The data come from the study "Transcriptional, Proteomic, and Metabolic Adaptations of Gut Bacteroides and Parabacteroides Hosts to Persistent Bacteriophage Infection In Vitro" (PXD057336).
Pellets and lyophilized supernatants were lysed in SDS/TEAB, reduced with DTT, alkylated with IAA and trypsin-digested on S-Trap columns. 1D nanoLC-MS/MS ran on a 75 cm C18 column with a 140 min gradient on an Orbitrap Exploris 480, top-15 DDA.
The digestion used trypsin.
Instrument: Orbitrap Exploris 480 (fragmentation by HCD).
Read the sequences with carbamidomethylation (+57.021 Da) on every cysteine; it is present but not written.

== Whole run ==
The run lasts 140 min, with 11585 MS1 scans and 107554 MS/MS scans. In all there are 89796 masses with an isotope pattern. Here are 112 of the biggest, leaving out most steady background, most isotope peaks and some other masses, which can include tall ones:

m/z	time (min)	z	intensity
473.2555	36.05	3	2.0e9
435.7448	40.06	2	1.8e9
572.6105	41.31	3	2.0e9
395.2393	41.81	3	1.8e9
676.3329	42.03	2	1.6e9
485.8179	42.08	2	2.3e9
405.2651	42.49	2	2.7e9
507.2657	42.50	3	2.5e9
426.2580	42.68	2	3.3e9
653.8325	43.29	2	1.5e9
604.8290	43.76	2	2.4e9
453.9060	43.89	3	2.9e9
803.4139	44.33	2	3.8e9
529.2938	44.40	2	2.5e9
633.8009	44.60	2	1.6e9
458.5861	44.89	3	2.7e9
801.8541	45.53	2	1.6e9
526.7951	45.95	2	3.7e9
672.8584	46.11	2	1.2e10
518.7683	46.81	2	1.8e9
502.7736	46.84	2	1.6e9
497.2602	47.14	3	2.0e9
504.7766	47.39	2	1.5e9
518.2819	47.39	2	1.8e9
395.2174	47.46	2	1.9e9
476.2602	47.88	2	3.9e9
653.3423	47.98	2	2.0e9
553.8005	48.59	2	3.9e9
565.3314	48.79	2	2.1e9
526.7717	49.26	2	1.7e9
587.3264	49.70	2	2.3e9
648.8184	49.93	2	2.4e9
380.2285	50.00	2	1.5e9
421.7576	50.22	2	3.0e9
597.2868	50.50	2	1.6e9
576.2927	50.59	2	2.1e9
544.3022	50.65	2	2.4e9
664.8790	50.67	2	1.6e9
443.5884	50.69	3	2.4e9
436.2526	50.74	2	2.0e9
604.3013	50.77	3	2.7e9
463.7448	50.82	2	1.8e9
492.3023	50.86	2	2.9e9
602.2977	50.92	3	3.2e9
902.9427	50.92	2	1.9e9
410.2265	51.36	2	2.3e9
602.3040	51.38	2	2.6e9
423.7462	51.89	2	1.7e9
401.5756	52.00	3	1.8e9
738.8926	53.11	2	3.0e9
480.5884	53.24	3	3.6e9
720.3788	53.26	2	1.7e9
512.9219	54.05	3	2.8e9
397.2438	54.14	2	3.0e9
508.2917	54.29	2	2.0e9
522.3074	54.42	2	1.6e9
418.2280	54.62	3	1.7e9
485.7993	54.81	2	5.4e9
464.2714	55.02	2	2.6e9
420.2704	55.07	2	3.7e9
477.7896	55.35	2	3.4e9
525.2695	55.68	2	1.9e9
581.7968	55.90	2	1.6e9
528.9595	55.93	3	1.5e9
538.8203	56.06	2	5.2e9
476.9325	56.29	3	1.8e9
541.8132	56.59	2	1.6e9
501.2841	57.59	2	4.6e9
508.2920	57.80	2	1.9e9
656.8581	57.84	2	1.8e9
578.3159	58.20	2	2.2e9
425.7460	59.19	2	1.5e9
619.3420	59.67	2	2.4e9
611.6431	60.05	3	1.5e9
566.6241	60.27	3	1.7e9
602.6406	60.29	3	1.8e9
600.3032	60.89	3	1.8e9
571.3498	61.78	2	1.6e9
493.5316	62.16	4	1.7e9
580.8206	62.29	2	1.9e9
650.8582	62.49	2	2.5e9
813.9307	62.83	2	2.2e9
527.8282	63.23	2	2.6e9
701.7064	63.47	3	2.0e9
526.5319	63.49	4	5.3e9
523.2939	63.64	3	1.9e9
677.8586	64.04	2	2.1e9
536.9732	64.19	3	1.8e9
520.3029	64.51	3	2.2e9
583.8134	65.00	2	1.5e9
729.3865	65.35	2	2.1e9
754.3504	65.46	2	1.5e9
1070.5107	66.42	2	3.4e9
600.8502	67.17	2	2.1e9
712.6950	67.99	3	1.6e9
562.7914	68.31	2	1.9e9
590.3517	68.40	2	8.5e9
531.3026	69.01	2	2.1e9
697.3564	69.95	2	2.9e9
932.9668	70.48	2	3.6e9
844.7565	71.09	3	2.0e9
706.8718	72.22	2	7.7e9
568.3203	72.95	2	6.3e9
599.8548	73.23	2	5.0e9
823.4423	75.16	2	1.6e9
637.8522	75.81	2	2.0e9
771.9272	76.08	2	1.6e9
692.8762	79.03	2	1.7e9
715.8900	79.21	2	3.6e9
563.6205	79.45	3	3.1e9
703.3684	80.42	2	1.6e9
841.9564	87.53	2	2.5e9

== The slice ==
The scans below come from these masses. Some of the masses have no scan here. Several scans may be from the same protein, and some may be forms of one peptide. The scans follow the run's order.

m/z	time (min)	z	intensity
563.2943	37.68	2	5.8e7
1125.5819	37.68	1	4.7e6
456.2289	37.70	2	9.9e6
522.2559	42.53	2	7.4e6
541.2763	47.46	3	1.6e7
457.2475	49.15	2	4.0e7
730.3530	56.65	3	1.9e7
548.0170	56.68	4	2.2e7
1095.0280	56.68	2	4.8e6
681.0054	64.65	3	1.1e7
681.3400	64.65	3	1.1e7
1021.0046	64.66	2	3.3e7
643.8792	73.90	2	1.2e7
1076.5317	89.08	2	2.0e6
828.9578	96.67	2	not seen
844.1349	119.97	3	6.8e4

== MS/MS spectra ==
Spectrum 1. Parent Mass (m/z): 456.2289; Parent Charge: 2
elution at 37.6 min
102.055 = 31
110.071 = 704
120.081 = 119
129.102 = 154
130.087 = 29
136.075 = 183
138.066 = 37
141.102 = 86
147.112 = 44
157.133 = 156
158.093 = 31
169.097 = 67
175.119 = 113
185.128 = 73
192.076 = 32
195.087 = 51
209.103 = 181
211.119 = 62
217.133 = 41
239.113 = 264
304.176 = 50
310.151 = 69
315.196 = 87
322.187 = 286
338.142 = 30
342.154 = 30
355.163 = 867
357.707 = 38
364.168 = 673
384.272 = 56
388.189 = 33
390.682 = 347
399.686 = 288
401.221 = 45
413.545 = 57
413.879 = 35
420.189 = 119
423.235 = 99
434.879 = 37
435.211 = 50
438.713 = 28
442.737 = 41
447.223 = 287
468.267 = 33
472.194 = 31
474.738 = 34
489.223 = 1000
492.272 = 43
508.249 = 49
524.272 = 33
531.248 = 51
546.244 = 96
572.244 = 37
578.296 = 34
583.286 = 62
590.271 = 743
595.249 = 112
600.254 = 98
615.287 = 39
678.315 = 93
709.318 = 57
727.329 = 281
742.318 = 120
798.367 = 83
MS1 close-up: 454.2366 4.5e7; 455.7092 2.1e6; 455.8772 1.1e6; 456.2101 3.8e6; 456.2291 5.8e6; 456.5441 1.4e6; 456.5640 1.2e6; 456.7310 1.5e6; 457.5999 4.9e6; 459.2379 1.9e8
Peptide matches: {"IAHTPCGR": 0.98}
Source protein: Oxidoreductase, short chain dehydrogenase/reductase family protein (HMPREF2531_04810, A0A139KSN1, Bacteroides intestinalis)
Ions assigned:
* 110.071 = imm(H)
* 157.133 = a2
* 158.093 = y1-NH3
* 175.119 = y1
* 185.128 = b2
* 209.103 = internal AH
* 211.119 = internal HT-CO
* 239.113 = internal HT
* 304.176 = b3-H2O
* 310.151 = internal AHT
* 322.187 = b3
* 355.163 = y6-H2O(2+)
* 364.168 = y6(2+)
* 390.682 = y7-H2O(2+)
* 399.686 = y7(2+)
* 423.235 = b4
* 447.223 = precursor-H2O(2+)
* 472.194 = y4-NH3
* 489.223 = y4
* 590.271 = y5
* 709.318 = y6-H2O
* 727.329 = y6
* 798.367 = y7

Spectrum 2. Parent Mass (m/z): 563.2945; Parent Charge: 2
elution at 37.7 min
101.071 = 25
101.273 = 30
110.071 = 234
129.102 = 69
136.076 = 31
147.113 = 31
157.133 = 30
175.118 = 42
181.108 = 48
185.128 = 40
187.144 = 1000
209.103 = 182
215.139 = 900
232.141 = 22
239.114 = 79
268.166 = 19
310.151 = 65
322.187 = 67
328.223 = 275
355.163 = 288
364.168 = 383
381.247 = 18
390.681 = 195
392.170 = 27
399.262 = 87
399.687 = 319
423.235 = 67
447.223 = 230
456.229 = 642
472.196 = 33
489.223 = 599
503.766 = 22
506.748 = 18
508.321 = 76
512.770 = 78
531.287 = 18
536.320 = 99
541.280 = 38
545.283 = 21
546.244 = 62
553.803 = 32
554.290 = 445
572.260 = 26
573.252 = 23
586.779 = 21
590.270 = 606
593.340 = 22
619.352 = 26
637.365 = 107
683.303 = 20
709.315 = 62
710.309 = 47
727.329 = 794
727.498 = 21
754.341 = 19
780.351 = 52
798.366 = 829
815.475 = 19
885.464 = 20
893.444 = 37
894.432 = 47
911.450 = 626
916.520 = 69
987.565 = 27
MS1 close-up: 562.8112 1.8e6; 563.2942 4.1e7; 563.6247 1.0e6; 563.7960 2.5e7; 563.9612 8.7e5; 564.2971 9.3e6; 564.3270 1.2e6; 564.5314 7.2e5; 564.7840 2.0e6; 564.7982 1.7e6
Compared with scan 1, this peptide measures about 214.13 Da heavier. The two peak together, so the shorter may have broken off the longer in the ion source. The peaks in common include that scan's y1, y4, y5, y6, y6(2+), y7 and y7(2+). Shifted by that mass: that scan's b2 to 399.262 (b4 here), b3 to 536.320 (b5 here), b4 to 637.365 (b6 here).
Peptide matches: {"TIIAHTPCGR": 0.99}
Source protein: Oxidoreductase, short chain dehydrogenase/reductase family protein (HMPREF2531_04810, A0A139KSN1, Bacteroides intestinalis)
Ions assigned:
* 110.071 = imm(H)
* 157.133 = internal IA-CO
* 175.118 = y1
* 181.108 = internal AH-CO
* 185.128 = internal IA
* 187.144 = a2
* 209.103 = internal AH
* 215.139 = b2
* 232.141 = y2
* 239.114 = internal HT
* 310.151 = internal AHT
* 322.187 = internal IAH
* 328.223 = b3
* 355.163 = y6-H2O(2+)
* 364.168 = y6(2+)
* 381.247 = b4-H2O
* 390.681 = y7-H2O(2+)
* 392.170 = y3
* 399.262 = b4
* 399.687 = y7(2+)
* 423.235 = internal IAHT
* 447.223 = y8-H2O(2+)
* 456.229 = y8(2+)
* 472.196 = y4-NH3
* 489.223 = y4
* 503.766 = y9-H2O(2+)
* 508.321 = a5
* 512.770 = y9(2+)
* 536.320 = b5
* 554.290 = precursor-H2O(2+)
* 572.260 = y5-H2O
* 590.270 = y5
* 619.352 = b6-H2O
* 637.365 = b6
* 709.315 = y6-H2O
* 710.309 = y6-NH3
* 727.329 = y6
* 780.351 = y7-H2O
* 798.366 = y7
* 893.444 = y8-H2O
* 911.450 = y8

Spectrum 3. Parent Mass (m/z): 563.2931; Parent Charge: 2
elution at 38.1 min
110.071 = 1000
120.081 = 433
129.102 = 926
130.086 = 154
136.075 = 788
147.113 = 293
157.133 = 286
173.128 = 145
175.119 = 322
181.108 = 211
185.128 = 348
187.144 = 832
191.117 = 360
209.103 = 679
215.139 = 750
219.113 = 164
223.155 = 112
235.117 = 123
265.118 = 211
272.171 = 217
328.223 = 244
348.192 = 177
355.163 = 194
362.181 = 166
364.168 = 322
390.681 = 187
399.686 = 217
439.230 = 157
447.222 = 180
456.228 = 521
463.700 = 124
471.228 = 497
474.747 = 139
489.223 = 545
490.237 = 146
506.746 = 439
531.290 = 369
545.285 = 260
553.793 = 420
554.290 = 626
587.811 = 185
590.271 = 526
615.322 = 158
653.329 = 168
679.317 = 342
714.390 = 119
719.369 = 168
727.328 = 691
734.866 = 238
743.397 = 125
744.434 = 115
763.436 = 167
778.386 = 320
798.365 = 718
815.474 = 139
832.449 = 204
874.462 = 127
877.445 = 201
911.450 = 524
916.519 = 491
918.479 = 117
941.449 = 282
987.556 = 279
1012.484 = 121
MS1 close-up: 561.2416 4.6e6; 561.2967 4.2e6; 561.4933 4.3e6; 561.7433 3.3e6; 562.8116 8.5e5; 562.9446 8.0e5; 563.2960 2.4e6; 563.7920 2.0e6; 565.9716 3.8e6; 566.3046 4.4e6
The same precursor as scan 2 and at about the same time. Recurring here: that scan's y4, y5, y6, y6(2+), y7, y7(2+), y8 and y8(2+).
Peptide matches: {"TIIAHTPCGR": 0.99}
Source protein: Oxidoreductase, short chain dehydrogenase/reductase family protein (HMPREF2531_04810, A0A139KSN1, Bacteroides intestinalis)
Ions assigned:
* 110.071 = imm(H)
* 157.133 = internal IA-CO
* 175.119 = y1
* 181.108 = internal AH-CO
* 185.128 = internal IA
* 187.144 = a2
* 209.103 = internal AH
* 215.139 = b2
* 328.223 = b3
* 355.163 = y6-H2O(2+)
* 364.168 = y6(2+)
* 390.681 = y7-H2O(2+)
* 399.686 = y7(2+)
* 447.222 = y8-H2O(2+)
* 456.228 = y8(2+)
* 489.223 = y4
* 554.290 = precursor-H2O(2+)
* 590.271 = y5
* 727.328 = y6
* 798.365 = y7
* 911.450 = y8

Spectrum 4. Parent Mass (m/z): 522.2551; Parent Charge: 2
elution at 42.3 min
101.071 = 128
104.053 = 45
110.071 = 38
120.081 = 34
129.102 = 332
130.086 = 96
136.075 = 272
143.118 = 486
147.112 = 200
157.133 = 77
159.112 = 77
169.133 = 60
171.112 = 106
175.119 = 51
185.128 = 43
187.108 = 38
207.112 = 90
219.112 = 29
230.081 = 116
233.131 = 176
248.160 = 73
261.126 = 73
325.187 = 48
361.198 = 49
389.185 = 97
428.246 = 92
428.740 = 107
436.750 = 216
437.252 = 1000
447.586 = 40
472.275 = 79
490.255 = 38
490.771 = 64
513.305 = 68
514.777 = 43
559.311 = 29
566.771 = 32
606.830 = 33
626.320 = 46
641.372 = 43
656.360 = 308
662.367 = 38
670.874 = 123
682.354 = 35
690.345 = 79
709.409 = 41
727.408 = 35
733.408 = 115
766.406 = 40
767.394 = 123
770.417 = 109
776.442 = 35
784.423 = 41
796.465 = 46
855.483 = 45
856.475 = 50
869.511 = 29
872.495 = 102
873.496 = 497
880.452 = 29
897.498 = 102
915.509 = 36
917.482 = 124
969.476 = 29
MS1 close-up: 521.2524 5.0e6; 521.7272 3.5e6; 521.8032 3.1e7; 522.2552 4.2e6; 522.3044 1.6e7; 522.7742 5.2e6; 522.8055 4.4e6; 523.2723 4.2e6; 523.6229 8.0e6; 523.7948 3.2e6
Peptide matches: {"YM(ox)ATELATK": 0.90}
Source protein: Oxidoreductase, short chain dehydrogenase/reductase family protein (HMPREF2531_04810, A0A139KSN1, Bacteroides intestinalis)
Ions assigned:
* 104.053 = imm(M)
* 129.102 = y1-H2O
* 130.086 = y1-NH3
* 136.075 = imm(Y)
* 147.112 = y1
* 248.160 = y2
* 490.255 = precursor-CH4SO(2+)
* 662.367 = y6
* 733.408 = y7
Probable second peptide in the scan: M(ox)LQPSPVEK (2+, m/z 522.77): b2 261.126, b3 389.185, y4 472.275, y5 559.311, y6 656.360, y7 784.423, y8 897.498

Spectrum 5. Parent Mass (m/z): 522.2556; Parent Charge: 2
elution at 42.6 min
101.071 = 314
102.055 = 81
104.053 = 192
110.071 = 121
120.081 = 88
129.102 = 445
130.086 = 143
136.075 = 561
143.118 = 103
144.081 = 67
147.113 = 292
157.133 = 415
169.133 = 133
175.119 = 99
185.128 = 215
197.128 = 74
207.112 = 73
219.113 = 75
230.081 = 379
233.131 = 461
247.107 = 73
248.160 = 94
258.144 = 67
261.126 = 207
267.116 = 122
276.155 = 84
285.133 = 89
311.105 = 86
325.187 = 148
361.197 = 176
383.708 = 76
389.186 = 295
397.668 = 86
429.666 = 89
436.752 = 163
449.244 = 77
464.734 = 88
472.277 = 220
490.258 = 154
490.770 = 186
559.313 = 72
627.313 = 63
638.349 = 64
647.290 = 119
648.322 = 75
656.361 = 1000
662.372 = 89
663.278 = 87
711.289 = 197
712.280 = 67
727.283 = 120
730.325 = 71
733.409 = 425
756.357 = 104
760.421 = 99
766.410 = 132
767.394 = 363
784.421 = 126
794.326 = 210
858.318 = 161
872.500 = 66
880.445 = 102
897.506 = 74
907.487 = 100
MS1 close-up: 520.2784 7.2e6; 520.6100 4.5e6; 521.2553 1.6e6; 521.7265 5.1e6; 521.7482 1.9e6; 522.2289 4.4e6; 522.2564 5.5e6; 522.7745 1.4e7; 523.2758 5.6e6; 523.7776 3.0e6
The same precursor as scan 4 and at about the same time. The peaks in common include scan 4's y1, y2, y6 and y7.
Peptide matches: {"YM(ox)ATELATK": 0.99}
Source protein: Oxidoreductase, short chain dehydrogenase/reductase family protein (HMPREF2531_04810, A0A139KSN1, Bacteroides intestinalis)
Ions assigned:
* 102.055 = imm(E)
* 104.053 = imm(M)
* 129.102 = y1-H2O
* 130.086 = y1-NH3
* 136.075 = imm(Y)
* 147.113 = y1
* 247.107 = b2-CH4SO
* 248.160 = y2
* 311.105 = b2
* 490.258 = precursor-CH4SO(2+)
* 662.372 = y6
* 733.409 = y7
* 880.445 = y8
Probable second peptide in the scan: M(ox)LQPSPVEK (2+, m/z 522.77): b2 261.126, y2 276.155, b3 389.186, y4 472.277, y6 656.361, y7 784.421, y8 897.506

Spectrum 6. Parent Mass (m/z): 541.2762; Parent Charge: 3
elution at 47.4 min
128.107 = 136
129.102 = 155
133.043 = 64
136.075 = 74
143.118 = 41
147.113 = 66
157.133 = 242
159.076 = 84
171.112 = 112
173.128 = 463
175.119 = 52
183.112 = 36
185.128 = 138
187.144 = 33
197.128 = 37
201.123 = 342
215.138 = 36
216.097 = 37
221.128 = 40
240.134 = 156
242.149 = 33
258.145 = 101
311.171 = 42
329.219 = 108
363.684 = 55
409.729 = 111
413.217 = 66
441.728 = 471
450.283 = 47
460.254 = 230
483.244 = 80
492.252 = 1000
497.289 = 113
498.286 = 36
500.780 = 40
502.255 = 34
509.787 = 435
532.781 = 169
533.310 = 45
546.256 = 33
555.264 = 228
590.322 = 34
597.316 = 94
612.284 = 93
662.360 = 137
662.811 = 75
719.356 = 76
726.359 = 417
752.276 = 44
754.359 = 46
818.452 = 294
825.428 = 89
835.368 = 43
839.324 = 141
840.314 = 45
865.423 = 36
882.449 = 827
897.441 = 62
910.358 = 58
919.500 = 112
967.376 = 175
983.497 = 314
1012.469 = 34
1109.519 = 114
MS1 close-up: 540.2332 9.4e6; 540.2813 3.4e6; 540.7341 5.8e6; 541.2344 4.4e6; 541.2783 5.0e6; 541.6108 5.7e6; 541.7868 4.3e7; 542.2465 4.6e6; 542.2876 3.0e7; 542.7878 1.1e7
Peptide matches: {"ALLTNPDGSYTDRAK": 0.99}
Source protein: Oxidoreductase, short chain dehydrogenase/reductase family protein (HMPREF2531_04810, A0A139KSN1, Bacteroides intestinalis)
Ions assigned:
* 129.102 = y1-H2O
* 136.075 = imm(Y)
* 147.113 = y1
* 157.133 = a2
* 185.128 = b2
* 201.123 = y2-NH3
* 546.256 = y10-H2O(2+)
* 555.264 = y10(2+)
* 590.322 = y5
* 612.284 = y11(2+)
* 662.811 = y12(2+)
* 719.356 = y13(2+)
* 897.441 = y8
* 1012.469 = y9
* 1109.519 = y10

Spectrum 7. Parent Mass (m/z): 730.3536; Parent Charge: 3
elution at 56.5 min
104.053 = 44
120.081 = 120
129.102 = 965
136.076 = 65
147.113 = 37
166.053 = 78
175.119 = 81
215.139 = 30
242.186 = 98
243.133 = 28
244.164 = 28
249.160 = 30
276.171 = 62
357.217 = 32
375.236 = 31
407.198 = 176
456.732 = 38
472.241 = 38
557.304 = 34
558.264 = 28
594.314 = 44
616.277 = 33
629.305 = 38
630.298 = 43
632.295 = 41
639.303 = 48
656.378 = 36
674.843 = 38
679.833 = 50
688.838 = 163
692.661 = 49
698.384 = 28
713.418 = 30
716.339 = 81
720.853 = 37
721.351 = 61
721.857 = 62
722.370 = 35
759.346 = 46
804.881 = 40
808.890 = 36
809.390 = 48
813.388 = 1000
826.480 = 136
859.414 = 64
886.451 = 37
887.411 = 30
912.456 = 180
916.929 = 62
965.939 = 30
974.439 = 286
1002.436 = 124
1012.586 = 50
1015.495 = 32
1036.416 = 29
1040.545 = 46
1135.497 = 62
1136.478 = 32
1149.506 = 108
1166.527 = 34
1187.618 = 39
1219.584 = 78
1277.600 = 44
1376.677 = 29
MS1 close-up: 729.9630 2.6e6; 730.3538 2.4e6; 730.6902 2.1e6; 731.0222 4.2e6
Peptide matches: {"LKDDTGEGADFKVPSAGYYR": 0.99}
Source protein: SusE outer membrane protein domain-containing protein (DWX27_10565, A0A412P9G8, Bacteroides intestinalis)
Ions assigned:
* 120.081 = imm(F)
* 136.076 = imm(Y)
* 175.119 = y1
* 242.186 = b2
* 276.171 = internal FK
* 357.217 = b3
* 375.236 = internal FKV
* 407.198 = y7(2+)
* 456.732 = y8(2+)
* 472.241 = b4
* 558.264 = y4
* 594.314 = y10(2+)
* 629.305 = y5
* 639.303 = b12(2+)
* 679.833 = b13-H2O(2+)
* 688.838 = b13(2+)
* 692.661 = y19(3+)
* 716.339 = y6
* 759.346 = b7
* 808.890 = y15(2+)
* 809.390 = y15(2+) iso1
* 813.388 = y7
* 859.414 = y16(2+)
* 887.411 = b9
* 912.456 = y8
* 916.929 = y17(2+)
* 974.439 = y18(2+)
* 1002.436 = b10
* 1040.545 = y9
* 1149.506 = b11
* 1187.618 = y10
* 1277.600 = b12
* 1376.677 = b13

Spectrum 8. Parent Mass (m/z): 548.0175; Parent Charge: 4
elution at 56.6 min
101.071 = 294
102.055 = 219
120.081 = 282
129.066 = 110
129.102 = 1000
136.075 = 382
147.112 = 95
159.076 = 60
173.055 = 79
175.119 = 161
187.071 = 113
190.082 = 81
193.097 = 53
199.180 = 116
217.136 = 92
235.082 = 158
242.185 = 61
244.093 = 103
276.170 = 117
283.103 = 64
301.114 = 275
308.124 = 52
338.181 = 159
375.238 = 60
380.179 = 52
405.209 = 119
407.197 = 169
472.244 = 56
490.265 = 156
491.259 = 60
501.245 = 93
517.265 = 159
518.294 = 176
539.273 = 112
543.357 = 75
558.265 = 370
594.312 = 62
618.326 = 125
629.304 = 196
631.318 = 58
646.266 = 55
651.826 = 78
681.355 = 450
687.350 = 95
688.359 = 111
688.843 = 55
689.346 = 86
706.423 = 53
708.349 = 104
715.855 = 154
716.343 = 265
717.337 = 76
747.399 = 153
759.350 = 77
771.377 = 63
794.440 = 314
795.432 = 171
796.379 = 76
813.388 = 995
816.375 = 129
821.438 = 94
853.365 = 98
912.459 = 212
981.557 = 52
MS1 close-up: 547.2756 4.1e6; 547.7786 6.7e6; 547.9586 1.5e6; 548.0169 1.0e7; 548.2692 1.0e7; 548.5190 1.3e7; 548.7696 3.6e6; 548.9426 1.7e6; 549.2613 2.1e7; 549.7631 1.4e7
The same neutral mass as scan 7, at another charge and at about the same time. Recurring here: that scan's b13(2+), y1, y4, y5, y7, y7(2+), y8 and y10(2+).
Peptide matches: {"LKDDTGEGADFKVPSAGYYR": 0.99}
Source protein: SusE outer membrane protein domain-containing protein (DWX27_10565, A0A412P9G8, Bacteroides intestinalis)
Ions assigned:
* 101.071 = internal GA-CO
* 102.055 = imm(E)
* 120.081 = imm(F)
* 129.066 = internal GA
* 136.075 = imm(Y)
* 159.076 = internal TG
* 175.119 = y1
* 187.071 = internal GE
* 242.185 = b2
* 244.093 = internal GEG
* 276.170 = internal FK
* 338.181 = y2
* 375.238 = internal FKV
* 380.179 = b7(2+)
* 407.197 = y7(2+)
* 472.244 = b4
* 490.265 = internal DFKV
* 501.245 = y3
* 558.265 = y4
* 594.312 = y10(2+)
* 629.304 = y5
* 651.826 = y11(2+)
* 687.350 = y12(2+)
* 688.843 = b13(2+)
* 689.346 = b13(2+) iso1
* 715.855 = y13(2+)
* 759.350 = b7
* 771.377 = y14-H2O(2+)
* 813.388 = y7
* 816.375 = b8
* 912.459 = y8

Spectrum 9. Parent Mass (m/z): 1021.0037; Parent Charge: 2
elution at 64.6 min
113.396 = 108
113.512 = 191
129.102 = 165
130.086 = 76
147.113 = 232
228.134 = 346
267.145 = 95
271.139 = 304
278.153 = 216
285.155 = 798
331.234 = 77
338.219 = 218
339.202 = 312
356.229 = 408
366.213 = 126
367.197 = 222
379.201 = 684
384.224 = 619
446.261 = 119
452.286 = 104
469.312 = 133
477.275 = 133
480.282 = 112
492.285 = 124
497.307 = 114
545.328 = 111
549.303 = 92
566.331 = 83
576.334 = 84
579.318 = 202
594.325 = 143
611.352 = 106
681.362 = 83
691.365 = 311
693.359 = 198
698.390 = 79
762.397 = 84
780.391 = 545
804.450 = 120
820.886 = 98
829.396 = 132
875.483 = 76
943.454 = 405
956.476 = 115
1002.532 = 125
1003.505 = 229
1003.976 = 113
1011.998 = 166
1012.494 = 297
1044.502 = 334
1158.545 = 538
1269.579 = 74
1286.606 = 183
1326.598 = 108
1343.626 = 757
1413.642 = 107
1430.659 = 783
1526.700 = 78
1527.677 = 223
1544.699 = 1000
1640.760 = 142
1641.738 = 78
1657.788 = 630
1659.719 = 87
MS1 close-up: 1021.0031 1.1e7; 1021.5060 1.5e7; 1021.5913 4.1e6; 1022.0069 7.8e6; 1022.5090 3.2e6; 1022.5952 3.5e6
Peptide matches: {"LNGVLNSGQNTYSNSITMK": 0.95}
Source protein: SusE outer membrane protein domain-containing protein (DWX27_10565, A0A412P9G8, Bacteroides intestinalis)
Ions assigned:
* 129.102 = y1-H2O
* 130.086 = y1-NH3
* 147.113 = y1
* 228.134 = b2
* 267.145 = b3-H2O
* 271.139 = internal NGV
* 278.153 = y2
* 285.155 = b3
* 356.229 = a4
* 366.213 = b4-H2O
* 367.197 = b4-NH3
* 379.201 = y3
* 384.224 = b4
* 469.312 = a5
* 480.282 = b5-NH3
* 492.285 = y4
* 497.307 = b5
* 579.318 = y5
* 594.325 = b6-NH3
* 611.352 = b6
* 681.362 = b7-NH3
* 693.359 = y6
* 780.391 = y7
* 820.886 = y15-NH3(2+)
* 829.396 = y15(2+)
* 943.454 = y8
* 1011.998 = precursor-H2O(2+)
* 1012.494 = precursor-NH3(2+)
* 1044.502 = y9
* 1158.545 = y10
* 1269.579 = y11-NH3
* 1286.606 = y11
* 1326.598 = y12-NH3
* 1343.626 = y12
* 1413.642 = y13-NH3
* 1430.659 = y13
* 1526.700 = y14-H2O
* 1527.677 = y14-NH3
* 1544.699 = y14
* 1640.760 = y15-NH3
* 1657.788 = y15

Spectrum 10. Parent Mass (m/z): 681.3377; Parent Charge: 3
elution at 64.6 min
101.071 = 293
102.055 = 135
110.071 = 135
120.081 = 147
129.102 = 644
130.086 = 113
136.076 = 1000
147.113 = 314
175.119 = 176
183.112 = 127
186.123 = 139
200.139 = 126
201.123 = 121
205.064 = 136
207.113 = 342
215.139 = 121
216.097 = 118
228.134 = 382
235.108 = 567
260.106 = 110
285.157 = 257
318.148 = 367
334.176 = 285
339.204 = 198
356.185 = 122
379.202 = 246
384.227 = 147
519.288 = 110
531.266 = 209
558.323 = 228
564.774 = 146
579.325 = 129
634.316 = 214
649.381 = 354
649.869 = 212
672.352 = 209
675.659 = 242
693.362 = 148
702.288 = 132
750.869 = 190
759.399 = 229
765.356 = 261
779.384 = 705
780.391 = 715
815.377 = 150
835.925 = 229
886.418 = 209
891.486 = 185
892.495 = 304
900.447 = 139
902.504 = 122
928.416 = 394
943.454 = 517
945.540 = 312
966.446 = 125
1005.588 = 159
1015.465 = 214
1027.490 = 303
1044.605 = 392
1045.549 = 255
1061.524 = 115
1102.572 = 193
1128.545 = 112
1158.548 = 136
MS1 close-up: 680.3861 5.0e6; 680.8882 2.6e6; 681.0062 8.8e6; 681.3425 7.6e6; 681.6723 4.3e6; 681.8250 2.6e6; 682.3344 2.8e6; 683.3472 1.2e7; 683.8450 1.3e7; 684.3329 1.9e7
Peptide matches: {"LNGVLNSGQNTYSNSITMK selected as M+1": 0.90, "LNGVLN(deam)SGQNTYSNSITMK": 0.05}
Source protein: SusE outer membrane protein domain-containing protein (DWX27_10565, A0A412P9G8, Bacteroides intestinalis)
Ions assigned (first sequence):
* 101.071 = imm(Q)
* 129.102 = y1-H2O
* 130.086 = y1-NH3
* 136.076 = imm(Y)
* 147.113 = y1
* 200.139 = a2
* 228.134 = b2
* 285.157 = b3
* 379.202 = y3
* 384.227 = b4
* 579.325 = y5
* 693.362 = y6
* 780.391 = y7
* 943.454 = y8
* 1027.490 = y9-NH3
* 1158.548 = y10

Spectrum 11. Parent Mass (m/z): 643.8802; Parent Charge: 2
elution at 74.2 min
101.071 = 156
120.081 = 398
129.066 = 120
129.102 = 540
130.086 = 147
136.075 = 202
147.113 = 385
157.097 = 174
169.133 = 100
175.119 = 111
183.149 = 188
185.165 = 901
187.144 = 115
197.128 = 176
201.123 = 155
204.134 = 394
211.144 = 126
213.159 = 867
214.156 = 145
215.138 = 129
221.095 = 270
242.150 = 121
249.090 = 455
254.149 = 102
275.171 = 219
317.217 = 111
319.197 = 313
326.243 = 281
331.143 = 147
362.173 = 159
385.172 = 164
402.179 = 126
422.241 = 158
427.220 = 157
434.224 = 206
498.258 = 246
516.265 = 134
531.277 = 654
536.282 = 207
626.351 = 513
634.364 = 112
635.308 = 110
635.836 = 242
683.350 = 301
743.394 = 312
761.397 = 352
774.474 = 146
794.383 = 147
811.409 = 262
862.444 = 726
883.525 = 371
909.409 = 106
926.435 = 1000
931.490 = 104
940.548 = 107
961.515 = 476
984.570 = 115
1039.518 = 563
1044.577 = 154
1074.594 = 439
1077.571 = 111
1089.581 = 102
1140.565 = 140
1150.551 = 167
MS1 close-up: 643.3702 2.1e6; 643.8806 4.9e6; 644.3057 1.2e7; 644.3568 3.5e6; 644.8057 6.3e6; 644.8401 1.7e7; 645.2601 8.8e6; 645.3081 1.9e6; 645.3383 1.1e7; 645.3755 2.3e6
Peptide matches: {"VIIVTGGCGILGK": 0.99}
Source protein: Oxidoreductase, short chain dehydrogenase/reductase family protein (HMPREF2531_04810, A0A139KSN1, Bacteroides intestinalis)
Ions assigned:
* 129.102 = y1-H2O
* 130.086 = y1-NH3
* 147.113 = y1
* 185.165 = a2
* 204.134 = y2
* 213.159 = b2
* 317.217 = y3
* 326.243 = b3
* 331.143 = internal CGI
* 761.397 = y8
* 862.444 = y9
* 961.515 = y10
* 1074.594 = y11
Probable second peptide in the scan: M(ox)TIDQFNFAGK (2+, m/z 644.31): b2 249.090, y3 275.171, b3 362.173, y4 422.241, y5 536.282, y6 683.350, y7 811.409, y8 926.435, y9 1039.518, y10 1140.565

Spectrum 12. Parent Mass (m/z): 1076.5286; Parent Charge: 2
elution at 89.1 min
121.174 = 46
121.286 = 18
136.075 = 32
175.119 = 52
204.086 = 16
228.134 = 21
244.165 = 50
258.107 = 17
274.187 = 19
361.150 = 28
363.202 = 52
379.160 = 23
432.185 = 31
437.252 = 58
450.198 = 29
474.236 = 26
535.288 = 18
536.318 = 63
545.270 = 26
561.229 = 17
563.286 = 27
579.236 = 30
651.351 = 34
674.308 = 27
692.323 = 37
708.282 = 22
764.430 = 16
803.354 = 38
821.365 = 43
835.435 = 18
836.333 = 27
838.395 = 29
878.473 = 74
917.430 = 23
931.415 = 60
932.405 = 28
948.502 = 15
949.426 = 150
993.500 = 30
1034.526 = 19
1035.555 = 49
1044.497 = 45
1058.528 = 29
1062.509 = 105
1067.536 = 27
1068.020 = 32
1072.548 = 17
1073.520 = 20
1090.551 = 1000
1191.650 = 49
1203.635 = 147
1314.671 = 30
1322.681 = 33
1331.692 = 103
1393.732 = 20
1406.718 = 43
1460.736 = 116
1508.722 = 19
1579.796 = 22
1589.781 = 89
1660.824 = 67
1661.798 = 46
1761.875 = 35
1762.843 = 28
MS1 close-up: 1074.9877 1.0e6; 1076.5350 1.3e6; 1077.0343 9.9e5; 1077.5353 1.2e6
Peptide matches: {"IGGYTAEEQIPDNLDVYVR": 0.99}
Source protein: SusE outer membrane protein domain-containing protein (DWX27_10565, A0A412P9G8, Bacteroides intestinalis)
Ions assigned:
* 136.075 = imm(Y)
* 175.119 = y1
* 228.134 = b3
* 258.107 = internal EQ
* 274.187 = y2
* 379.160 = internal GGYT
* 437.252 = y3
* 474.236 = b5-H2O
* 535.288 = a6
* 536.318 = y4
* 545.270 = b6-H2O
* 563.286 = b6
* 651.351 = y5
* 674.308 = b7-H2O
* 692.323 = b7
* 764.430 = y6
* 803.354 = b8-H2O
* 821.365 = b8
* 878.473 = y7
* 931.415 = b9-H2O
* 932.405 = b9-NH3
* 949.426 = b9
* 993.500 = y8
* 1044.497 = b10-H2O
* 1062.509 = b10
* 1068.020 = precursor-NH3(2+)
* 1072.548 = y9-H2O
* 1073.520 = y9-NH3
* 1090.551 = y9
* 1203.635 = y10
* 1314.671 = y11-NH3
* 1331.692 = y11
* 1460.736 = y12
* 1589.781 = y13
* 1660.824 = y14
* 1761.875 = y15

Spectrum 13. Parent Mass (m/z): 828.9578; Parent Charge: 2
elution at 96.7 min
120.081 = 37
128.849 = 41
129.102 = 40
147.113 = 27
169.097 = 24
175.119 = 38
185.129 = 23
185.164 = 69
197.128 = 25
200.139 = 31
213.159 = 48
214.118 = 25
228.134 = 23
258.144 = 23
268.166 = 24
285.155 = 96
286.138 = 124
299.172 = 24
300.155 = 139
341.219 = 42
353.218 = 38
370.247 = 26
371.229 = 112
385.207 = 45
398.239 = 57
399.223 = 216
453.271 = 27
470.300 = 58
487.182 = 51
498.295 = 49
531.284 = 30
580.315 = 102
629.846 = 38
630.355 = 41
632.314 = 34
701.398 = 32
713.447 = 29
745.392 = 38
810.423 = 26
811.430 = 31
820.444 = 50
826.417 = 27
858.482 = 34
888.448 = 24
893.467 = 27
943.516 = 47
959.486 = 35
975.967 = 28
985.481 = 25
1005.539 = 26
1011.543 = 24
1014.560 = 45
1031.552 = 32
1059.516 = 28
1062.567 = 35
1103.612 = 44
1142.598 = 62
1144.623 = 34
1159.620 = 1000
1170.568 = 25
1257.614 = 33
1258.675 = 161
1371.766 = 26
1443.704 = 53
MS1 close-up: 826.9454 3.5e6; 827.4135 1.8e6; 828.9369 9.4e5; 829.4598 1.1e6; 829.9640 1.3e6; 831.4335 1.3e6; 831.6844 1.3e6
Peptide matches: {"VN(deam)AIVPGFLLTNQNR": 0.80, "something else": 0.20}
Source protein: Oxidoreductase, short chain dehydrogenase/reductase family protein (HMPREF2531_04810, A0A139KSN1, Bacteroides intestinalis), if the peptide is right
Ions assigned:
* 120.081 = imm(F)
* 175.119 = y1
* 185.129 = internal AI
* 185.164 = internal IV-CO
* 197.128 = internal VP
* 213.159 = internal IV
* 258.144 = a3
* 286.138 = b3
* 300.155 = internal N(deam)AI
* 371.229 = a4
* 399.223 = b4
* 498.295 = b5
* 580.315 = y10(2+)
* 629.846 = y11(2+)
* 632.314 = y5
* 745.392 = y6
* 820.444 = precursor-NH3(2+)
* 858.482 = y7
* 1005.539 = y8
* 1062.567 = y9
* 1142.598 = y10-NH3
* 1159.620 = y10
* 1258.675 = y11
* 1371.766 = y12

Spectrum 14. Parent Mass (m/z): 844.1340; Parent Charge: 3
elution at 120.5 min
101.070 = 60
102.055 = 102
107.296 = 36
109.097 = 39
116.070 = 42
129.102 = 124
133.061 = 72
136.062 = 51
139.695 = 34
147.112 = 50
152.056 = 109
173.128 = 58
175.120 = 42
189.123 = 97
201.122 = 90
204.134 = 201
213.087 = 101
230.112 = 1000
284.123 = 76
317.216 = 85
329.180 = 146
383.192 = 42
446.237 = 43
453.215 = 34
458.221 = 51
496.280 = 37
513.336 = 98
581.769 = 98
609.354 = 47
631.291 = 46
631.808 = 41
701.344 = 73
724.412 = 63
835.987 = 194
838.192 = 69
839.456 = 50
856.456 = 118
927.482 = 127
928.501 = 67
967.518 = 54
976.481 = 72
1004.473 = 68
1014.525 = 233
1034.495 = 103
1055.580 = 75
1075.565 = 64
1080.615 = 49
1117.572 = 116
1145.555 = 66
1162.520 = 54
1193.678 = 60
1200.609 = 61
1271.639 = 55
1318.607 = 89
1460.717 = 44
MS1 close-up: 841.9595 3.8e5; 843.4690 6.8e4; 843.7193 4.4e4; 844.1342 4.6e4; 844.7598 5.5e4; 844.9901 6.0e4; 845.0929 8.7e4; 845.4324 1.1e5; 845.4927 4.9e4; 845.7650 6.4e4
Peptide matches: no confident match

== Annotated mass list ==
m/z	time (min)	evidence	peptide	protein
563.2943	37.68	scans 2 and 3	TIIAHTPCGR	Oxidoreductase, short chain dehydrogenase/reductase family protein (A0A139KSN1)
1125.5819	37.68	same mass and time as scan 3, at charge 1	TIIAHTPCGR	Oxidoreductase, short chain dehydrogenase/reductase family protein (A0A139KSN1)
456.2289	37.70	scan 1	IAHTPCGR	Oxidoreductase, short chain dehydrogenase/reductase family protein (A0A139KSN1)
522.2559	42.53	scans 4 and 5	YM(ox)ATELATK	Oxidoreductase, short chain dehydrogenase/reductase family protein (A0A139KSN1)
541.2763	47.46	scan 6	ALLTNPDGSYTDRAK	Oxidoreductase, short chain dehydrogenase/reductase family protein (A0A139KSN1)
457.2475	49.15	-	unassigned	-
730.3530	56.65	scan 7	LKDDTGEGADFKVPSAGYYR	SusE outer membrane protein domain-containing protein (A0A412P9G8)
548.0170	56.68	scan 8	LKDDTGEGADFKVPSAGYYR	SusE outer membrane protein domain-containing protein (A0A412P9G8)
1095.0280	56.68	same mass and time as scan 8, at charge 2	LKDDTGEGADFKVPSAGYYR	SusE outer membrane protein domain-containing protein (A0A412P9G8)
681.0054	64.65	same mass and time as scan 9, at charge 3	LNGVLNSGQNTYSNSITMK	SusE outer membrane protein domain-containing protein (A0A412P9G8)
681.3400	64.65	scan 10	LNGVLNSGQNTYSNSITMK selected as M+1	SusE outer membrane protein domain-containing protein (A0A412P9G8)
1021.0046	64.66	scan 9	LNGVLNSGQNTYSNSITMK	SusE outer membrane protein domain-containing protein (A0A412P9G8)
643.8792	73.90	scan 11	VIIVTGGCGILGK	Oxidoreductase, short chain dehydrogenase/reductase family protein (A0A139KSN1)
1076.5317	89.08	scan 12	IGGYTAEEQIPDNLDVYVR	SusE outer membrane protein domain-containing protein (A0A412P9G8)
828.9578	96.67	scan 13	VN(deam)AIVPGFLLTNQNR (uncertain)	Oxidoreductase, short chain dehydrogenase/reductase family protein (A0A139KSN1), if the peptide is right
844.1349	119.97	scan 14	unassigned	-

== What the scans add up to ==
- Scans 1, 2, 3, 4, 5, 6 and 11: 5 peptides of Oxidoreductase, short chain dehydrogenase/reductase family protein (HMPREF2531_04810, A0A139KSN1, Bacteroides intestinalis). These scans cover residues 11-23, 177-185 and 207-231 of its 269 residues. Scan 13 may belong here too.
- Scans 7, 8, 9, 10 and 12: 3 peptides of SusE outer membrane protein domain-containing protein (DWX27_10565, A0A412P9G8, Bacteroides intestinalis). These scans cover residues 126-163 and 256-275 of its 394 residues.